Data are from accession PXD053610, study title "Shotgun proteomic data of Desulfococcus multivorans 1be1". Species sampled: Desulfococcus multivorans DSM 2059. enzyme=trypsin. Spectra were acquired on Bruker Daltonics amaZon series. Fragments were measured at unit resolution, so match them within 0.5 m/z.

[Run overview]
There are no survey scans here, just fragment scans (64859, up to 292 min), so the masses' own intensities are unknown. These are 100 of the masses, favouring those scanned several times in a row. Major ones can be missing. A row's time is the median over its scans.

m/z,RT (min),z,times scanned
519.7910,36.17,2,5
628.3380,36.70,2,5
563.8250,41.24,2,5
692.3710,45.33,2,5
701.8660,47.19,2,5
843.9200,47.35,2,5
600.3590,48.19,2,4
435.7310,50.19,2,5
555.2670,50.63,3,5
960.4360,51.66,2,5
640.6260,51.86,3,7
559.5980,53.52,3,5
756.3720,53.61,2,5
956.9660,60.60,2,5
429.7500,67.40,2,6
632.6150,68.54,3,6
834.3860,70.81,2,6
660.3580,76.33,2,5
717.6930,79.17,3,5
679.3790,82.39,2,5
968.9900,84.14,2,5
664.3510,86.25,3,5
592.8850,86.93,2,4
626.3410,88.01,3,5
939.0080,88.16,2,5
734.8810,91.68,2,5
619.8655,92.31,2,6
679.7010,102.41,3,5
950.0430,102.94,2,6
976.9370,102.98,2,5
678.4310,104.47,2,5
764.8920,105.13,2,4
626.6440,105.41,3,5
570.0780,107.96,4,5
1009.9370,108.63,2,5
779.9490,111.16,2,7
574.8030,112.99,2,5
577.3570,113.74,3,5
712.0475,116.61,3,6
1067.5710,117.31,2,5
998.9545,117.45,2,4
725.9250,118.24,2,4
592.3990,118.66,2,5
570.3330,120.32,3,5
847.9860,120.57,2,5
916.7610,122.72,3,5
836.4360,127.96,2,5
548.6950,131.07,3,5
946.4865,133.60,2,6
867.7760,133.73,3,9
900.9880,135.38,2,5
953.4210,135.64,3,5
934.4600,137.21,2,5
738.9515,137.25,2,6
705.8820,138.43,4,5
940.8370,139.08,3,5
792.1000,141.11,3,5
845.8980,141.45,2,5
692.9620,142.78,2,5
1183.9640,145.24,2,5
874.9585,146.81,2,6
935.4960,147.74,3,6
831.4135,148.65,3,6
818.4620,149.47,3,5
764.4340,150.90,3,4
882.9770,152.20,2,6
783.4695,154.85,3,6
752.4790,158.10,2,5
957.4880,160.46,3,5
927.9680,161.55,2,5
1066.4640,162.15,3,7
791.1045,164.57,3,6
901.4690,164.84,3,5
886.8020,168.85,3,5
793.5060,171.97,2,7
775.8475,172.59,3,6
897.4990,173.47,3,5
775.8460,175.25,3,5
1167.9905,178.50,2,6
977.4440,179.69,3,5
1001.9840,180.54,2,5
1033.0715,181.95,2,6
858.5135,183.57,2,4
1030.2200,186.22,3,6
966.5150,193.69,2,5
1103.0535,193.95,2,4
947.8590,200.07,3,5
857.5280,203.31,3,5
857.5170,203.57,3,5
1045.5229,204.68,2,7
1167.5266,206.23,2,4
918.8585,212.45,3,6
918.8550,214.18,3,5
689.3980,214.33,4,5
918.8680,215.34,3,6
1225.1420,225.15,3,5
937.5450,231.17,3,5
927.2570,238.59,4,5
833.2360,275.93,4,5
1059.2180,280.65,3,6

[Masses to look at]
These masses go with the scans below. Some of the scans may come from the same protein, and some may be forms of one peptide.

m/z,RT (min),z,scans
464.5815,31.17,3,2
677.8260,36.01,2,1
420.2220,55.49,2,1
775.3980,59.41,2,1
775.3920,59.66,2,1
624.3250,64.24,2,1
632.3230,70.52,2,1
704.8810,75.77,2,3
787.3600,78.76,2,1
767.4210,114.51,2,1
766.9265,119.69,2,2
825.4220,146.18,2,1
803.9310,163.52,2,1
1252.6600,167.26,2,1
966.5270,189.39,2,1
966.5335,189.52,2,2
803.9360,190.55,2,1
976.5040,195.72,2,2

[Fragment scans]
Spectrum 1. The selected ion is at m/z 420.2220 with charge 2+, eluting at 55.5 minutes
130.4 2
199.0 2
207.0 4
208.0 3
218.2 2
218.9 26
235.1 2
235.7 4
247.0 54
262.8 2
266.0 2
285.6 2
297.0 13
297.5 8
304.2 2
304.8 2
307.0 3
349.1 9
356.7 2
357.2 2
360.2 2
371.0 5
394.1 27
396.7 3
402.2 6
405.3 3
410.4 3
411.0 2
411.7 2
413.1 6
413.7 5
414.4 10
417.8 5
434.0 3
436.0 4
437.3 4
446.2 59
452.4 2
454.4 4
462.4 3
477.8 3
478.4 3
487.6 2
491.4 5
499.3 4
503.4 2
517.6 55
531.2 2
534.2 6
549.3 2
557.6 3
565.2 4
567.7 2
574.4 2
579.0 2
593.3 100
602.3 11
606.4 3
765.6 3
Rank 1: VFFPSSR (probable)
Source protein: Hemerythrin HHE cation binding domain protein (dsmv_0900, S7VDS9)
Marked peaks: 247.0 b2; 297.0 y5^2; 349.1 y3; 394.1 b3; 446.2 y4; 593.3 y5

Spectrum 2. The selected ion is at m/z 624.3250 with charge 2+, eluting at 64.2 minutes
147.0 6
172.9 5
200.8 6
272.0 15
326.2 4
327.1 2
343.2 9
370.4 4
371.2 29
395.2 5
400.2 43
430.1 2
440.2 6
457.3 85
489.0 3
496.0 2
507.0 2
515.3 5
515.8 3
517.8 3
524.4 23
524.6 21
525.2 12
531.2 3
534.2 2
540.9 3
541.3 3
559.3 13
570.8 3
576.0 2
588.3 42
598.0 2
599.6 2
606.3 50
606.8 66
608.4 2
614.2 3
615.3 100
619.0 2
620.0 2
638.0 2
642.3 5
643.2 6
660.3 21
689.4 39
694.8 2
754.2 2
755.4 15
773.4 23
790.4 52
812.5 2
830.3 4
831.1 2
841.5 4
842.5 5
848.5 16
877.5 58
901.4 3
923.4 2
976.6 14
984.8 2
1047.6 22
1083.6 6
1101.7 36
Rank 1: SIAVSTTMGPGVK (confident)
Source protein: Large ribosomal subunit protein uL1 (rplA, S7UJI6)
Marked peaks: 147.0 y1; 272.0 b3; 343.2 a4; 371.2 b4; 400.2 y4; 457.3 y5; 524.4 y11^2; 541.3 b6-H2O; 559.3 b6; 588.3 y6; 615.3 p-H2O^2; 642.3 b7-H2O; 660.3 b7; 689.4 y7; 773.4 b8-H2O or y8-NH3; 790.4 y8; 830.3 b9-H2O; 848.5 b9; 877.5 y9; 976.6 y10; 1047.6 y11; 1083.6 b12-H2O; 1101.7 b12

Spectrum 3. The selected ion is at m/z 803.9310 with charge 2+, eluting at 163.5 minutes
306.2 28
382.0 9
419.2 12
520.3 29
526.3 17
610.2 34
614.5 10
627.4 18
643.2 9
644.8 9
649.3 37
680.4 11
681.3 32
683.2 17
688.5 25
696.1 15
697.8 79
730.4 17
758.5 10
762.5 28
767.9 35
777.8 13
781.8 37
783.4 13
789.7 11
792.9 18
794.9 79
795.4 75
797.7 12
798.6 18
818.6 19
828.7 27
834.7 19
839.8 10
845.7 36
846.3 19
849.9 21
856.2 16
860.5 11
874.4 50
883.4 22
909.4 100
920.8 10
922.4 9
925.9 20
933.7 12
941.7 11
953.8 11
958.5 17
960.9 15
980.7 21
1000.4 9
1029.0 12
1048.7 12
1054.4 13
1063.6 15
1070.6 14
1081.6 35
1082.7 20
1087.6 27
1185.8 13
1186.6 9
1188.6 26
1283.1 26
Rank 1: IVQNATAFLETIMR (confident)
Source protein: Large ribosomal subunit protein uL1 (rplA, S7UJI6)
Marked peaks: 306.2 y2; 419.2 y3; 520.3 y4; 526.3 b5; 627.4 b6; 649.3 y5; 680.4 b7-H2O; 697.8 y12^2; 762.5 y6; 794.9 p-H2O^2; 845.7 b8; 909.4 y7; 958.5 b9; 980.7 y8; 1063.6 y9-H2O; 1070.6 b10-NH3; 1081.6 y9; 1082.7 y9+i; 1087.6 b10; 1188.6 b11

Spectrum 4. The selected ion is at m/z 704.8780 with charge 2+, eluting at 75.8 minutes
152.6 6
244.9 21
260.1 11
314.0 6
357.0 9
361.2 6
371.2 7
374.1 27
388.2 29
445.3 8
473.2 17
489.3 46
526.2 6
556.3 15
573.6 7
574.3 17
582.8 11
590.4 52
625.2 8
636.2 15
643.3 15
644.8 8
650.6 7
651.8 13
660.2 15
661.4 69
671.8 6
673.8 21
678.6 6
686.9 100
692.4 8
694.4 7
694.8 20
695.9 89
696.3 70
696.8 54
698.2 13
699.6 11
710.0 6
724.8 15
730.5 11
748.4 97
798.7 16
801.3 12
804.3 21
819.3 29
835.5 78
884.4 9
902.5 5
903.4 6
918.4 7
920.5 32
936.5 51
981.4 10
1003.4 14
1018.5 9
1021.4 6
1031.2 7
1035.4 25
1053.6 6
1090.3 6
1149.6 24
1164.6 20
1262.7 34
Rank 1: MLEVTSSATTQLK (confident)
Source protein: HesB/YadR/YfhF-family protein (dsmv_0209, S7UX90)
Marked peaks: 260.1 y2; 371.2 y3-NH3; 374.1 b3; 388.2 y3; 445.3 a4; 473.2 b4; 489.3 y4; 556.3 b5-H2O; 574.3 b5; 582.8 y11^2; 590.4 y5; 643.3 b6-H2O or y6-H2O; 661.4 y6; 695.9 p-H2O^2; 730.5 y7-H2O or b7-H2O; 748.4 y7; 819.3 b8; 835.5 y8; 902.5 b9-H2O; 903.4 b9-NH3; 918.4 y9-H2O; 920.5 b9; 936.5 y9; 1018.5 y10-NH3; 1021.4 b10; 1035.4 y10; 1149.6 b11; 1164.6 y11; 1262.7 b12

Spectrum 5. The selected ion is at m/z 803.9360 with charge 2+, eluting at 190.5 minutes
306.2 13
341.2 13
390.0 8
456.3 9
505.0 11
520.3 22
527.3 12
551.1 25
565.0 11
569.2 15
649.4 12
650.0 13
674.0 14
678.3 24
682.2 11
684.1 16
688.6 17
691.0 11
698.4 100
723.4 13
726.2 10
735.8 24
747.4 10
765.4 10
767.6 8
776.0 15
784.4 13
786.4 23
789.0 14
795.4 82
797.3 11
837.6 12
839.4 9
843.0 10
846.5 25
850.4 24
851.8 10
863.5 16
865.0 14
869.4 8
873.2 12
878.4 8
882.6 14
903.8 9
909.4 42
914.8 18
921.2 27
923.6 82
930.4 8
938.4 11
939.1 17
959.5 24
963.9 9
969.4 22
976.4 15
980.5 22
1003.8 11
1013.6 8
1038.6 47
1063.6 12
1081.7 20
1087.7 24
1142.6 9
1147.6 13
The same precursor as scan 3, but 27 min later. The peaks in common include scan 3's b10, y2, y4, y5, y7, y8 and y9.
Rank 1: IVQNATAFLETIMR (confident)
Source protein: Large ribosomal subunit protein uL1 (rplA, S7UJI6)
Marked peaks: 306.2 y2; 341.2 b3; 520.3 y4; 649.4 y5; 698.4 b7; 747.4 y13^2; 795.4 p-H2O^2; 909.4 y7; 980.5 y8; 1063.6 y9-H2O; 1081.7 y9; 1087.7 b10

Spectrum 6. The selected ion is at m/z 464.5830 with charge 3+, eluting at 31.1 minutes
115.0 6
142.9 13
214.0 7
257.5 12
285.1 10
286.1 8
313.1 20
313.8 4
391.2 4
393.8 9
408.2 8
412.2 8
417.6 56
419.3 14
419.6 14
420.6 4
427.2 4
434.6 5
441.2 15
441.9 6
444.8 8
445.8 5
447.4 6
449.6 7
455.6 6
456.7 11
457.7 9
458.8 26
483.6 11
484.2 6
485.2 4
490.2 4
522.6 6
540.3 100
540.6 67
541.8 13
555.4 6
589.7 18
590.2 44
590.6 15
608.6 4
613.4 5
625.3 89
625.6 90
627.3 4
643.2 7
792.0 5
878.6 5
Rank 1: AAAVIEGHETHTR (confident)
Source protein: Glyceraldehyde 3-phosphate dehydrogenase, NAD(P) binding domain-containing protein (dsmv_0565, S7TGY4)
Marked peaks: 115.0 a2; 142.9 b2; 214.0 b3; 285.1 a4; 313.1 b4; 393.8 y10^3; 408.2 b5-H2O; 417.6 y11^3; 419.3 y7^2; 441.2 y12^3; 458.8 p-H2O^3; 483.6 y8^2; 490.2 b10^2; 540.3 y9^2; 555.4 b6; 590.2 y10^2; 625.6 y11^2; 643.2 y5; 878.6 b9

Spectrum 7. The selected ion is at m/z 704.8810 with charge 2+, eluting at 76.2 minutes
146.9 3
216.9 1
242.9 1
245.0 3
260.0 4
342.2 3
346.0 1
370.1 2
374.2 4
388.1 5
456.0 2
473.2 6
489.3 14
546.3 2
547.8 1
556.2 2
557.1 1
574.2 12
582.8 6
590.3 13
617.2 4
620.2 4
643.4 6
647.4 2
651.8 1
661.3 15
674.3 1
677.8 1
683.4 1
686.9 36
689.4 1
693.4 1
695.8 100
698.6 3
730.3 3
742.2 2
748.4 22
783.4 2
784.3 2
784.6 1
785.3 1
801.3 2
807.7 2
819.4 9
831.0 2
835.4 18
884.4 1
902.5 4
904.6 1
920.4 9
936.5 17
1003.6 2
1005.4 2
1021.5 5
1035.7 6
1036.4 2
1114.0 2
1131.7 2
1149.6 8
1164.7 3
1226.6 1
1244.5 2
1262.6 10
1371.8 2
The same precursor as scan 4 and at about the same time. Recurring here: that scan's y3, y4, y5, y8, y9, y10, y11 and y11^2.
Rank 1: MLEVTSSATTQLK (confident)
Source protein: HesB/YadR/YfhF-family protein (dsmv_0209, S7UX90)
Marked peaks: 146.9 y1; 245.0 b2; 260.0 y2; 370.1 y3-H2O; 374.2 b3; 388.1 y3; 473.2 b4; 489.3 y4; 574.2 b5; 582.8 y11^2; 590.3 y5; 661.3 y6 or b6; 695.8 p-H2O^2; 748.4 y7 or b7; 801.3 b8-H2O; 819.4 b8; 835.4 y8; 902.5 b9-H2O; 920.4 b9; 936.5 y9; 1021.5 b10; 1035.7 y10; 1149.6 b11; 1164.7 y11; 1262.6 b12

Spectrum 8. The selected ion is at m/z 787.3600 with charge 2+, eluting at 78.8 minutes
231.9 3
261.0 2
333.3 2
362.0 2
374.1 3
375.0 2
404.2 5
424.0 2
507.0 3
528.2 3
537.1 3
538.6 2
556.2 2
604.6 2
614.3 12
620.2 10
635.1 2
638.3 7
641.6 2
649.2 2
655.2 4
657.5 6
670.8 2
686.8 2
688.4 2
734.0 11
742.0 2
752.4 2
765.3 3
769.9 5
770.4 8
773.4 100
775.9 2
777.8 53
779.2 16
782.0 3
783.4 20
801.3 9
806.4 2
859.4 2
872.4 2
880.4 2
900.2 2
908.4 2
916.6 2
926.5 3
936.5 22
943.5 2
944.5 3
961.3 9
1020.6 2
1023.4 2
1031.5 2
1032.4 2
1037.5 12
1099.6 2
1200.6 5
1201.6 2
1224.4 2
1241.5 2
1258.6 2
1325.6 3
Rank 1: MEIYTYPSNAATGR (confident)
Source protein: Histidinol dehydrogenase (hisD, S7U0B3)
Marked peaks: 333.3 y3; 374.1 b3; 404.2 y4; 537.1 b4; 620.2 b5-H2O; 638.3 b5; 657.5 y12^2; 773.4 y8; 779.2 p-NH3^2; 783.4 b6-H2O; 801.3 b6; 880.4 b7-H2O; 936.5 y9; 1037.5 y10; 1200.6 y11; 1201.6 y11+i; 1241.5 b11; 1325.6 b12-NH3

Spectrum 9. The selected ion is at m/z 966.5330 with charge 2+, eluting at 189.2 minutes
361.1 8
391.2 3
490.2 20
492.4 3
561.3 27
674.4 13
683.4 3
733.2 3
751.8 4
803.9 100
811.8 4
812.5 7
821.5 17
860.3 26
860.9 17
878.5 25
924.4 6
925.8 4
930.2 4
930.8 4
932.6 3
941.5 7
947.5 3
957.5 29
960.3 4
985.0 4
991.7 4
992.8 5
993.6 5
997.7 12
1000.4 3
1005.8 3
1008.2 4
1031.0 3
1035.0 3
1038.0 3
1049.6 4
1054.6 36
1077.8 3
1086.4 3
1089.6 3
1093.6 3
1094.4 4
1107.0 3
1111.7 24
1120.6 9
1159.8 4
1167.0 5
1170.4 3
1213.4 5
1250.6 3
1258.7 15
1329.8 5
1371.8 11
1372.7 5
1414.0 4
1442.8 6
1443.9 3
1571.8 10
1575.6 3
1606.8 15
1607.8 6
Rank 1: LVIPEMEEIGFIAESVR (confident)
Source protein: Glyceraldehyde 3-phosphate dehydrogenase, NAD(P) binding domain-containing protein (dsmv_0565, S7TGY4)
Marked peaks: 361.1 y3; 490.2 y4; 561.3 y5; 674.4 y6; 683.4 b6; 803.9 y14^2; 812.5 b7; 821.5 y7; 860.9 y15^2; 878.5 y8; 941.5 b8; 957.5 p-H2O^2; 991.7 y9; 1054.6 b9; 1093.6 b10-H2O; 1111.7 b10; 1120.6 y10; 1258.7 b11; 1371.8 b12; 1372.7 b12+i; 1442.8 b13; 1443.9 b13+i; 1571.8 b14; 1606.8 y14; 1607.8 y14+i

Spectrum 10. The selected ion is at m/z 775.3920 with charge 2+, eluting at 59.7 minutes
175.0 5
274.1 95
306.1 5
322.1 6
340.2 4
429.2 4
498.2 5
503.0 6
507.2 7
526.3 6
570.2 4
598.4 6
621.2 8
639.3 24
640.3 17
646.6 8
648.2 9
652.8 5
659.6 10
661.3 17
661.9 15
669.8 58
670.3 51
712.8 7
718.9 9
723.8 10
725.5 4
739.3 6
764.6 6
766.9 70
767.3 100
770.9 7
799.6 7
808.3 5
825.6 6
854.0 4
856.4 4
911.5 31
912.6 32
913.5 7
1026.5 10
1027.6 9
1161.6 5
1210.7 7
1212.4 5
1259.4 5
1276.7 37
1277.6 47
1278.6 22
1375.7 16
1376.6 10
Rank 1: NPQAIDWQAHDVR (confident)
Source protein: Glyceraldehyde 3-phosphate dehydrogenase, NAD(P) binding domain-containing protein (dsmv_0565, S7TGY4)
Marked peaks: 175.0 y1; 274.1 y2; 322.1 b3-H2O; 340.2 b3; 507.2 b5-NH3; 526.3 y4; 570.2 y9^2; 621.2 b6-H2O; 639.3 b6; 661.3 y11-H2O^2 or y11-NH3^2; 669.8 y11^2; 725.5 y6; 767.3 p-NH3^2; 808.3 b7-NH3; 825.6 b7; 911.5 y7; 1026.5 y8; 1161.6 b10; 1210.7 y10; 1259.4 b11-NH3; 1276.7 b11; 1375.7 b12; 1376.6 b12+i

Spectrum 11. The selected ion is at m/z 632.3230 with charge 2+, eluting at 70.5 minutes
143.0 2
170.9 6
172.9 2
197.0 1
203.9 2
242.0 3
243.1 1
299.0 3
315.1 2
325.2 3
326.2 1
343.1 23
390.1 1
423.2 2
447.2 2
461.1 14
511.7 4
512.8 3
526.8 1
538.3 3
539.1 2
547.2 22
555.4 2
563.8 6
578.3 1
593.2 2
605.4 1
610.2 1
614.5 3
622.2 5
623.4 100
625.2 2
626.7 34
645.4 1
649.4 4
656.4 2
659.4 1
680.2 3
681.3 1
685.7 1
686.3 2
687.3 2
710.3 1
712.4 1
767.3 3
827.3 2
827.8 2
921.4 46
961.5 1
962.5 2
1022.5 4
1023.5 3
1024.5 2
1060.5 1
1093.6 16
Rank 1: AVATPDMMGSVGK (confident)
Source protein: Large ribosomal subunit protein uL1 (rplA, S7UJI6)
Marked peaks: 170.9 b2; 242.0 b3; 325.2 b4-H2O; 343.1 b4; 423.2 b5-NH3; 461.1 y9^2; 511.7 y10^2; 547.2 y11^2; 623.4 p-H2O^2; 921.4 y9; 1022.5 y10; 1023.5 y10+i; 1093.6 y11

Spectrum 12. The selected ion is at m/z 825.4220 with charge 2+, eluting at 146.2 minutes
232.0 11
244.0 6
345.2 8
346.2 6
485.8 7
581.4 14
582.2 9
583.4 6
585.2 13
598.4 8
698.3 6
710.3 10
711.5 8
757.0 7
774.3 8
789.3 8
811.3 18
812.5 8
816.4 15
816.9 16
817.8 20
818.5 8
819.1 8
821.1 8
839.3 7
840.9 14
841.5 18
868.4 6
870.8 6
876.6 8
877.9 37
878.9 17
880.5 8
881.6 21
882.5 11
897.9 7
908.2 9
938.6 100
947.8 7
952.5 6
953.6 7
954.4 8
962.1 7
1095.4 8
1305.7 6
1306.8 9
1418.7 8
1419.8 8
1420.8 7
Rank 1: [-17.0265]-QVMNELIEEHVLGR (confident)
Source protein: Hemerythrin HHE cation binding domain protein (dsmv_0900, S7VDS9)
Marked peaks: 232.0 y2; 345.2 y3; 581.4 y5; 585.2 b5; 698.3 b6; 710.3 y6; 811.3 b7; 812.5 b7+i; 816.4 p-H2O^2; 839.3 y7; 952.5 y8; 1305.7 b11; 1418.7 b12; 1419.8 b12+i

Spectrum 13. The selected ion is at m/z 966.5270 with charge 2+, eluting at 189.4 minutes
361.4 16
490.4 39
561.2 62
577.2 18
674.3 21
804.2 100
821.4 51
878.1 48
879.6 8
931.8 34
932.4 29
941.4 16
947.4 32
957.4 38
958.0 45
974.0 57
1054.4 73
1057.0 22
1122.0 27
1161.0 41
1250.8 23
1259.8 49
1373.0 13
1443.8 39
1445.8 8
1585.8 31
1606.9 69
The same precursor as scan 9 and at about the same time. Shared peaks include scan 9's y3, y4, y5, y6, y7, y8, y14 and y14^2.
Rank 1: LVIPEMEEIGFIAESVR (confident)
Source protein: Glyceraldehyde 3-phosphate dehydrogenase, NAD(P) binding domain-containing protein (dsmv_0565, S7TGY4)
Marked peaks: 361.4 y3; 490.4 y4; 561.2 y5; 674.3 y6; 804.2 y14^2; 821.4 y7; 878.1 y8; 879.6 b16^2; 941.4 b8; 957.4 p-H2O^2; 1054.4 b9; 1606.9 y14

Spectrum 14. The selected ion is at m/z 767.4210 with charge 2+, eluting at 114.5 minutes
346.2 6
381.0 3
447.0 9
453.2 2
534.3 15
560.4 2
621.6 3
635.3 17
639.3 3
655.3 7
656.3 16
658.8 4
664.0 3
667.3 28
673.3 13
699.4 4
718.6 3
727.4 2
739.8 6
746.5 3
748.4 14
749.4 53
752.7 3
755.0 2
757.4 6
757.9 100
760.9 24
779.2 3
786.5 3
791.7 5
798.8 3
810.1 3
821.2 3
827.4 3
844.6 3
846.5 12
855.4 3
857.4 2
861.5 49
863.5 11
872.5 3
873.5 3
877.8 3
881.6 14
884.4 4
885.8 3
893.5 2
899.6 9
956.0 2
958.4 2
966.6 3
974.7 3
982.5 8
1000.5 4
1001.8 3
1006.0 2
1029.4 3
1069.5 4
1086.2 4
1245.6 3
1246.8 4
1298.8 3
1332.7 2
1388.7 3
Rank 1: SIMNNIILTSTGAAK (confident)
Source protein: Glyceraldehyde 3-phosphate dehydrogenase, NAD(P) binding domain-containing protein (dsmv_0565, S7TGY4)
Marked peaks: 346.2 y4; 534.3 y6; 560.4 b5; 635.3 y7; 655.3 b6-H2O; 656.3 b6-NH3; 667.3 y13^2; 673.3 b6; 748.4 y8; 786.5 b7; 861.5 y9; 881.6 b8-H2O; 899.6 b8; 974.7 y10; 982.5 b9-H2O; 1000.5 b9; 1069.5 b10-H2O; 1245.6 b12

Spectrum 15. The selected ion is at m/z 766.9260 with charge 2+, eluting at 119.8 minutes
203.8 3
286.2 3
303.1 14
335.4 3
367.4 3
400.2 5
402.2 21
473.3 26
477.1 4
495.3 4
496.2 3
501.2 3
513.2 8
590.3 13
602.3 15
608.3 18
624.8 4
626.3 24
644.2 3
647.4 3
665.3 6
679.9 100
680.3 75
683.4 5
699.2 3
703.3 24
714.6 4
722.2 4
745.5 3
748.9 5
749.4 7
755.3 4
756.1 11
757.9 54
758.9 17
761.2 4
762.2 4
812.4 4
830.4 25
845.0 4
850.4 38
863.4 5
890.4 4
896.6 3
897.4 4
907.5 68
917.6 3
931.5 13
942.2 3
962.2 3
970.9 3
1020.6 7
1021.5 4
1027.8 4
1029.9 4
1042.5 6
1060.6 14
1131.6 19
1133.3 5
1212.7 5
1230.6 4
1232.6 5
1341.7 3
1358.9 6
Rank 1: SSPGALLGFTEAVQR (confident)
Source protein: Large ribosomal subunit protein uL1 (rplA, S7UJI6)
Marked peaks: 286.2 y2-NH3; 303.1 y2; 400.2 b5; 402.2 y3; 473.3 y4; 495.3 b6-H2O; 513.2 b6; 602.3 y5; 608.3 b7-H2O; 626.3 b7; 665.3 b8-H2O; 679.9 y13^2; 683.4 b8; 703.3 y6; 757.9 p-H2O^2; 812.4 b9-H2O; 830.4 b9; 850.4 y7; 890.4 y8-NH3; 907.5 y8; 931.5 b10; 1020.6 y9; 1021.5 y9+i; 1042.5 b11-H2O; 1060.6 b11; 1131.6 b12; 1212.7 b13-H2O; 1230.6 b13

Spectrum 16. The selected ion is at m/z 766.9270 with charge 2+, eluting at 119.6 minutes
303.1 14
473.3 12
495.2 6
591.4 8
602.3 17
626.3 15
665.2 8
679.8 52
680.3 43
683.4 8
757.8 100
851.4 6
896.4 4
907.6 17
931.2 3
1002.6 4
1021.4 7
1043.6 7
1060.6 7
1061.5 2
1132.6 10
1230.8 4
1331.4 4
The same precursor as scan 15 and at about the same time. Shared peaks include that scan's b8, b11, b13, y2, y4, y5, y8 and y13^2.
Rank 1: SSPGALLGFTEAVQR (probable)
Source protein: Large ribosomal subunit protein uL1 (rplA, S7UJI6)
Marked peaks: 303.1 y2; 473.3 y4; 495.2 b6-H2O; 602.3 y5; 626.3 b7; 665.2 b8-H2O; 679.8 y13^2; 683.4 b8; 757.8 p-H2O^2; 907.6 y8; 1002.6 y9-H2O; 1043.6 b11-NH3; 1060.6 b11; 1061.5 b11+i; 1230.8 b13

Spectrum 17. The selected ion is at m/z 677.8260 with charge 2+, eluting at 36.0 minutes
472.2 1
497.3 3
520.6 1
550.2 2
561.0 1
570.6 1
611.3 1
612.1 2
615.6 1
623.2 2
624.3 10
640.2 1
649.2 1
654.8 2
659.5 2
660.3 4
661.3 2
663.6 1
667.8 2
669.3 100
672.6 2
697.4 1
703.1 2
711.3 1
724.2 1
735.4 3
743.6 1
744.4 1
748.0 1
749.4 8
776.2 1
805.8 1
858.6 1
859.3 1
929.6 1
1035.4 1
Rank 1: QTTEALVDANHR (probable)
Source protein: Hemerythrin HHE cation binding domain protein (dsmv_0900, S7VDS9)
Marked peaks: 497.3 y4; 612.1 y5; 669.3 p-H2O^2

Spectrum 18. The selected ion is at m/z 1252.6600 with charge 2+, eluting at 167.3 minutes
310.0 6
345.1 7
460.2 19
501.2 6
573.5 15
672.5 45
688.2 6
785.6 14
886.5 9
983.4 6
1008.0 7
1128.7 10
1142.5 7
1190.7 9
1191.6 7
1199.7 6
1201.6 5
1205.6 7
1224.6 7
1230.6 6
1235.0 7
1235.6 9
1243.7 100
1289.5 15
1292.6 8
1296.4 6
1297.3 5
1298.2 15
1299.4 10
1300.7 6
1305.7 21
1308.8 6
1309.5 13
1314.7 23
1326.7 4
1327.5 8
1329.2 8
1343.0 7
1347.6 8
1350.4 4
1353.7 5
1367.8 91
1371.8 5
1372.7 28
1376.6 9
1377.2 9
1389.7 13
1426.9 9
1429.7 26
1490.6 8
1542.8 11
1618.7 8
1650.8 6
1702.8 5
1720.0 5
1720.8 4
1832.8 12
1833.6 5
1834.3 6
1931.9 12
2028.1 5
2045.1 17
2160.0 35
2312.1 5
Rank 1: GYAGGSVIQEIDDANQTLVIDGIR (confident)
Source protein: Glyceraldehyde 3-phosphate dehydrogenase, NAD(P) binding domain-containing protein (dsmv_0565, S7TGY4)
Marked peaks: 345.1 y3; 460.2 y4; 573.5 y5; 672.5 y6; 785.6 y7; 886.5 y8; 1128.7 y10; 1190.7 b12; 1191.6 b12+i; 1199.7 y11; 1243.7 p-H2O^2; 1305.7 b13; 1314.7 y12; 1376.6 b14; 1429.7 y13; 1490.6 b15; 1542.8 y14; 1618.7 b16; 1702.8 b17-NH3; 1720.0 b17; 1720.8 b17+i; 1832.8 b18; 1931.9 b19; 2028.1 b20-NH3; 2045.1 b20; 2160.0 b21; 2312.1 b23-H2O

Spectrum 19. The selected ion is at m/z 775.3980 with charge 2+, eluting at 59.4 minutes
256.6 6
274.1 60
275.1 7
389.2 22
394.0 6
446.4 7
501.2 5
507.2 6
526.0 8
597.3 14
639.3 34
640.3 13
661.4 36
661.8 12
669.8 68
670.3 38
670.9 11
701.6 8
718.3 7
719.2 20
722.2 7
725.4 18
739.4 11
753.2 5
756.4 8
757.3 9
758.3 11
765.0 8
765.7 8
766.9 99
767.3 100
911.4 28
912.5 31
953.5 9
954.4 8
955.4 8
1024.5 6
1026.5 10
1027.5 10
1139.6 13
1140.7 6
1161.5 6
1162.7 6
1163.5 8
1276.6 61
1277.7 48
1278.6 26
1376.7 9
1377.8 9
The same precursor as scan 10 and at about the same time. The peaks in common include that scan's b6, b10, b11, y2, y6, y7, y8 and y11^2.
Rank 1: NPQAIDWQAHDVR (confident)
Source protein: Glyceraldehyde 3-phosphate dehydrogenase, NAD(P) binding domain-containing protein (dsmv_0565, S7TGY4)
Marked peaks: 274.1 y2; 389.2 y3; 507.2 b5-NH3; 597.3 y5; 639.3 b6; 640.3 b6+i; 669.8 y11^2; 718.3 y12^2; 725.4 y6; 767.3 p-NH3^2; 911.4 y7; 953.5 b8; 1024.5 b9; 1026.5 y8; 1139.6 y9; 1140.7 y9+i; 1161.5 b10; 1276.6 b11; 1277.7 b11+i

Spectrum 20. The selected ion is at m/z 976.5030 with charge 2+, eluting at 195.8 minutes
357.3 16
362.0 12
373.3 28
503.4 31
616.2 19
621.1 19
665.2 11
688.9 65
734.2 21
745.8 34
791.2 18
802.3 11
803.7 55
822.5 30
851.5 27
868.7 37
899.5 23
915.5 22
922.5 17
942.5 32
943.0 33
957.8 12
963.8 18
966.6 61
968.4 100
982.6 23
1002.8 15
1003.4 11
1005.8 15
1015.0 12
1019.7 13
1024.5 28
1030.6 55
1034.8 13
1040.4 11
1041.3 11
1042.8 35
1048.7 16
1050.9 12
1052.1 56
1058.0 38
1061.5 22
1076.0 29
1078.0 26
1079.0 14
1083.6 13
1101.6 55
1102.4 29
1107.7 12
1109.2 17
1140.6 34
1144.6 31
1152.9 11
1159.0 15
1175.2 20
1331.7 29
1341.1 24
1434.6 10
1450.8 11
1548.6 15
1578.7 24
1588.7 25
Rank 1: GMAEYDALADLWIENLK (probable)
Source protein: Anaerobic cobalt chelatase (dsmv_2478, S7TT46)
Marked peaks: 357.3 y3-NH3; 503.4 y4; 616.2 y5; 802.3 y6; 851.5 b8; 915.5 y7; 922.5 b9; 968.4 p-NH3^2; 1030.6 y8; 1083.6 y9-H2O; 1101.6 y9; 1102.4 y9+i; 1578.7 b14

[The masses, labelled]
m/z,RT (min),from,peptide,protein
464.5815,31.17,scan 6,AAAVIEGHETHTR,"Glyceraldehyde 3-phosphate dehydrogenase, NAD(P) binding domain-containing protein (S7TGY4)"
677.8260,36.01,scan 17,QTTEALVDANHR,Hemerythrin HHE cation binding domain protein (S7VDS9)
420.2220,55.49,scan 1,VFFPSSR,Hemerythrin HHE cation binding domain protein (S7VDS9)
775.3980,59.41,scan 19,NPQAIDWQAHDVR,"Glyceraldehyde 3-phosphate dehydrogenase, NAD(P) binding domain-containing protein (S7TGY4)"
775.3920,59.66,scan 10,NPQAIDWQAHDVR,"Glyceraldehyde 3-phosphate dehydrogenase, NAD(P) binding domain-containing protein (S7TGY4)"
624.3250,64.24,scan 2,SIAVSTTMGPGVK,rplA
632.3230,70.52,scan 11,AVATPDMMGSVGK,rplA
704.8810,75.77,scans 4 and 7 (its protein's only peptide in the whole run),MLEVTSSATTQLK,HesB/YadR/YfhF-family protein (S7UX90) (rests on one peptide)
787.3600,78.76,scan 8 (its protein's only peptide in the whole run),MEIYTYPSNAATGR,hisD (rests on one peptide)
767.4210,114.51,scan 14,SIMNNIILTSTGAAK,"Glyceraldehyde 3-phosphate dehydrogenase, NAD(P) binding domain-containing protein (S7TGY4)"
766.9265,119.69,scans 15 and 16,SSPGALLGFTEAVQR,rplA
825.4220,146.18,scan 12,[-17.0265]-QVMNELIEEHVLGR,Hemerythrin HHE cation binding domain protein (S7VDS9)
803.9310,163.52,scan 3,IVQNATAFLETIMR,rplA
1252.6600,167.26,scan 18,GYAGGSVIQEIDDANQTLVIDGIR,"Glyceraldehyde 3-phosphate dehydrogenase, NAD(P) binding domain-containing protein (S7TGY4)"
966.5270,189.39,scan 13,LVIPEMEEIGFIAESVR,"Glyceraldehyde 3-phosphate dehydrogenase, NAD(P) binding domain-containing protein (S7TGY4)"
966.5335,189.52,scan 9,LVIPEMEEIGFIAESVR,"Glyceraldehyde 3-phosphate dehydrogenase, NAD(P) binding domain-containing protein (S7TGY4)"
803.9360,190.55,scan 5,IVQNATAFLETIMR,rplA
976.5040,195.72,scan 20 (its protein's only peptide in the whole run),GMAEYDALADLWIENLK,Anaerobic cobalt chelatase (S7TT46) (rests on one peptide)

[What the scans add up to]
- Scans 1, 12 and 17: 3 peptides of Hemerythrin HHE cation binding domain protein (dsmv_0900, S7VDS9). These scans cover residues 77-102 and 135-141 of its 179 residues.
- Scans 2, 3, 5, 11, 15 and 16: 4 peptides of Large ribosomal subunit protein uL1 (rplA, S7UJI6). These scans cover residues 15-29, 114-126, 185-198 and 211-223 of its 234 residues.
- Scans 6, 9, 10, 13, 14, 18 and 19: 5 peptides of Glyceraldehyde 3-phosphate dehydrogenase, NAD(P) binding domain-containing protein (dsmv_0565, S7TGY4). These scans cover residues 67-90, 99-111, 244-258, 262-278 and 341-353 of its 415 residues.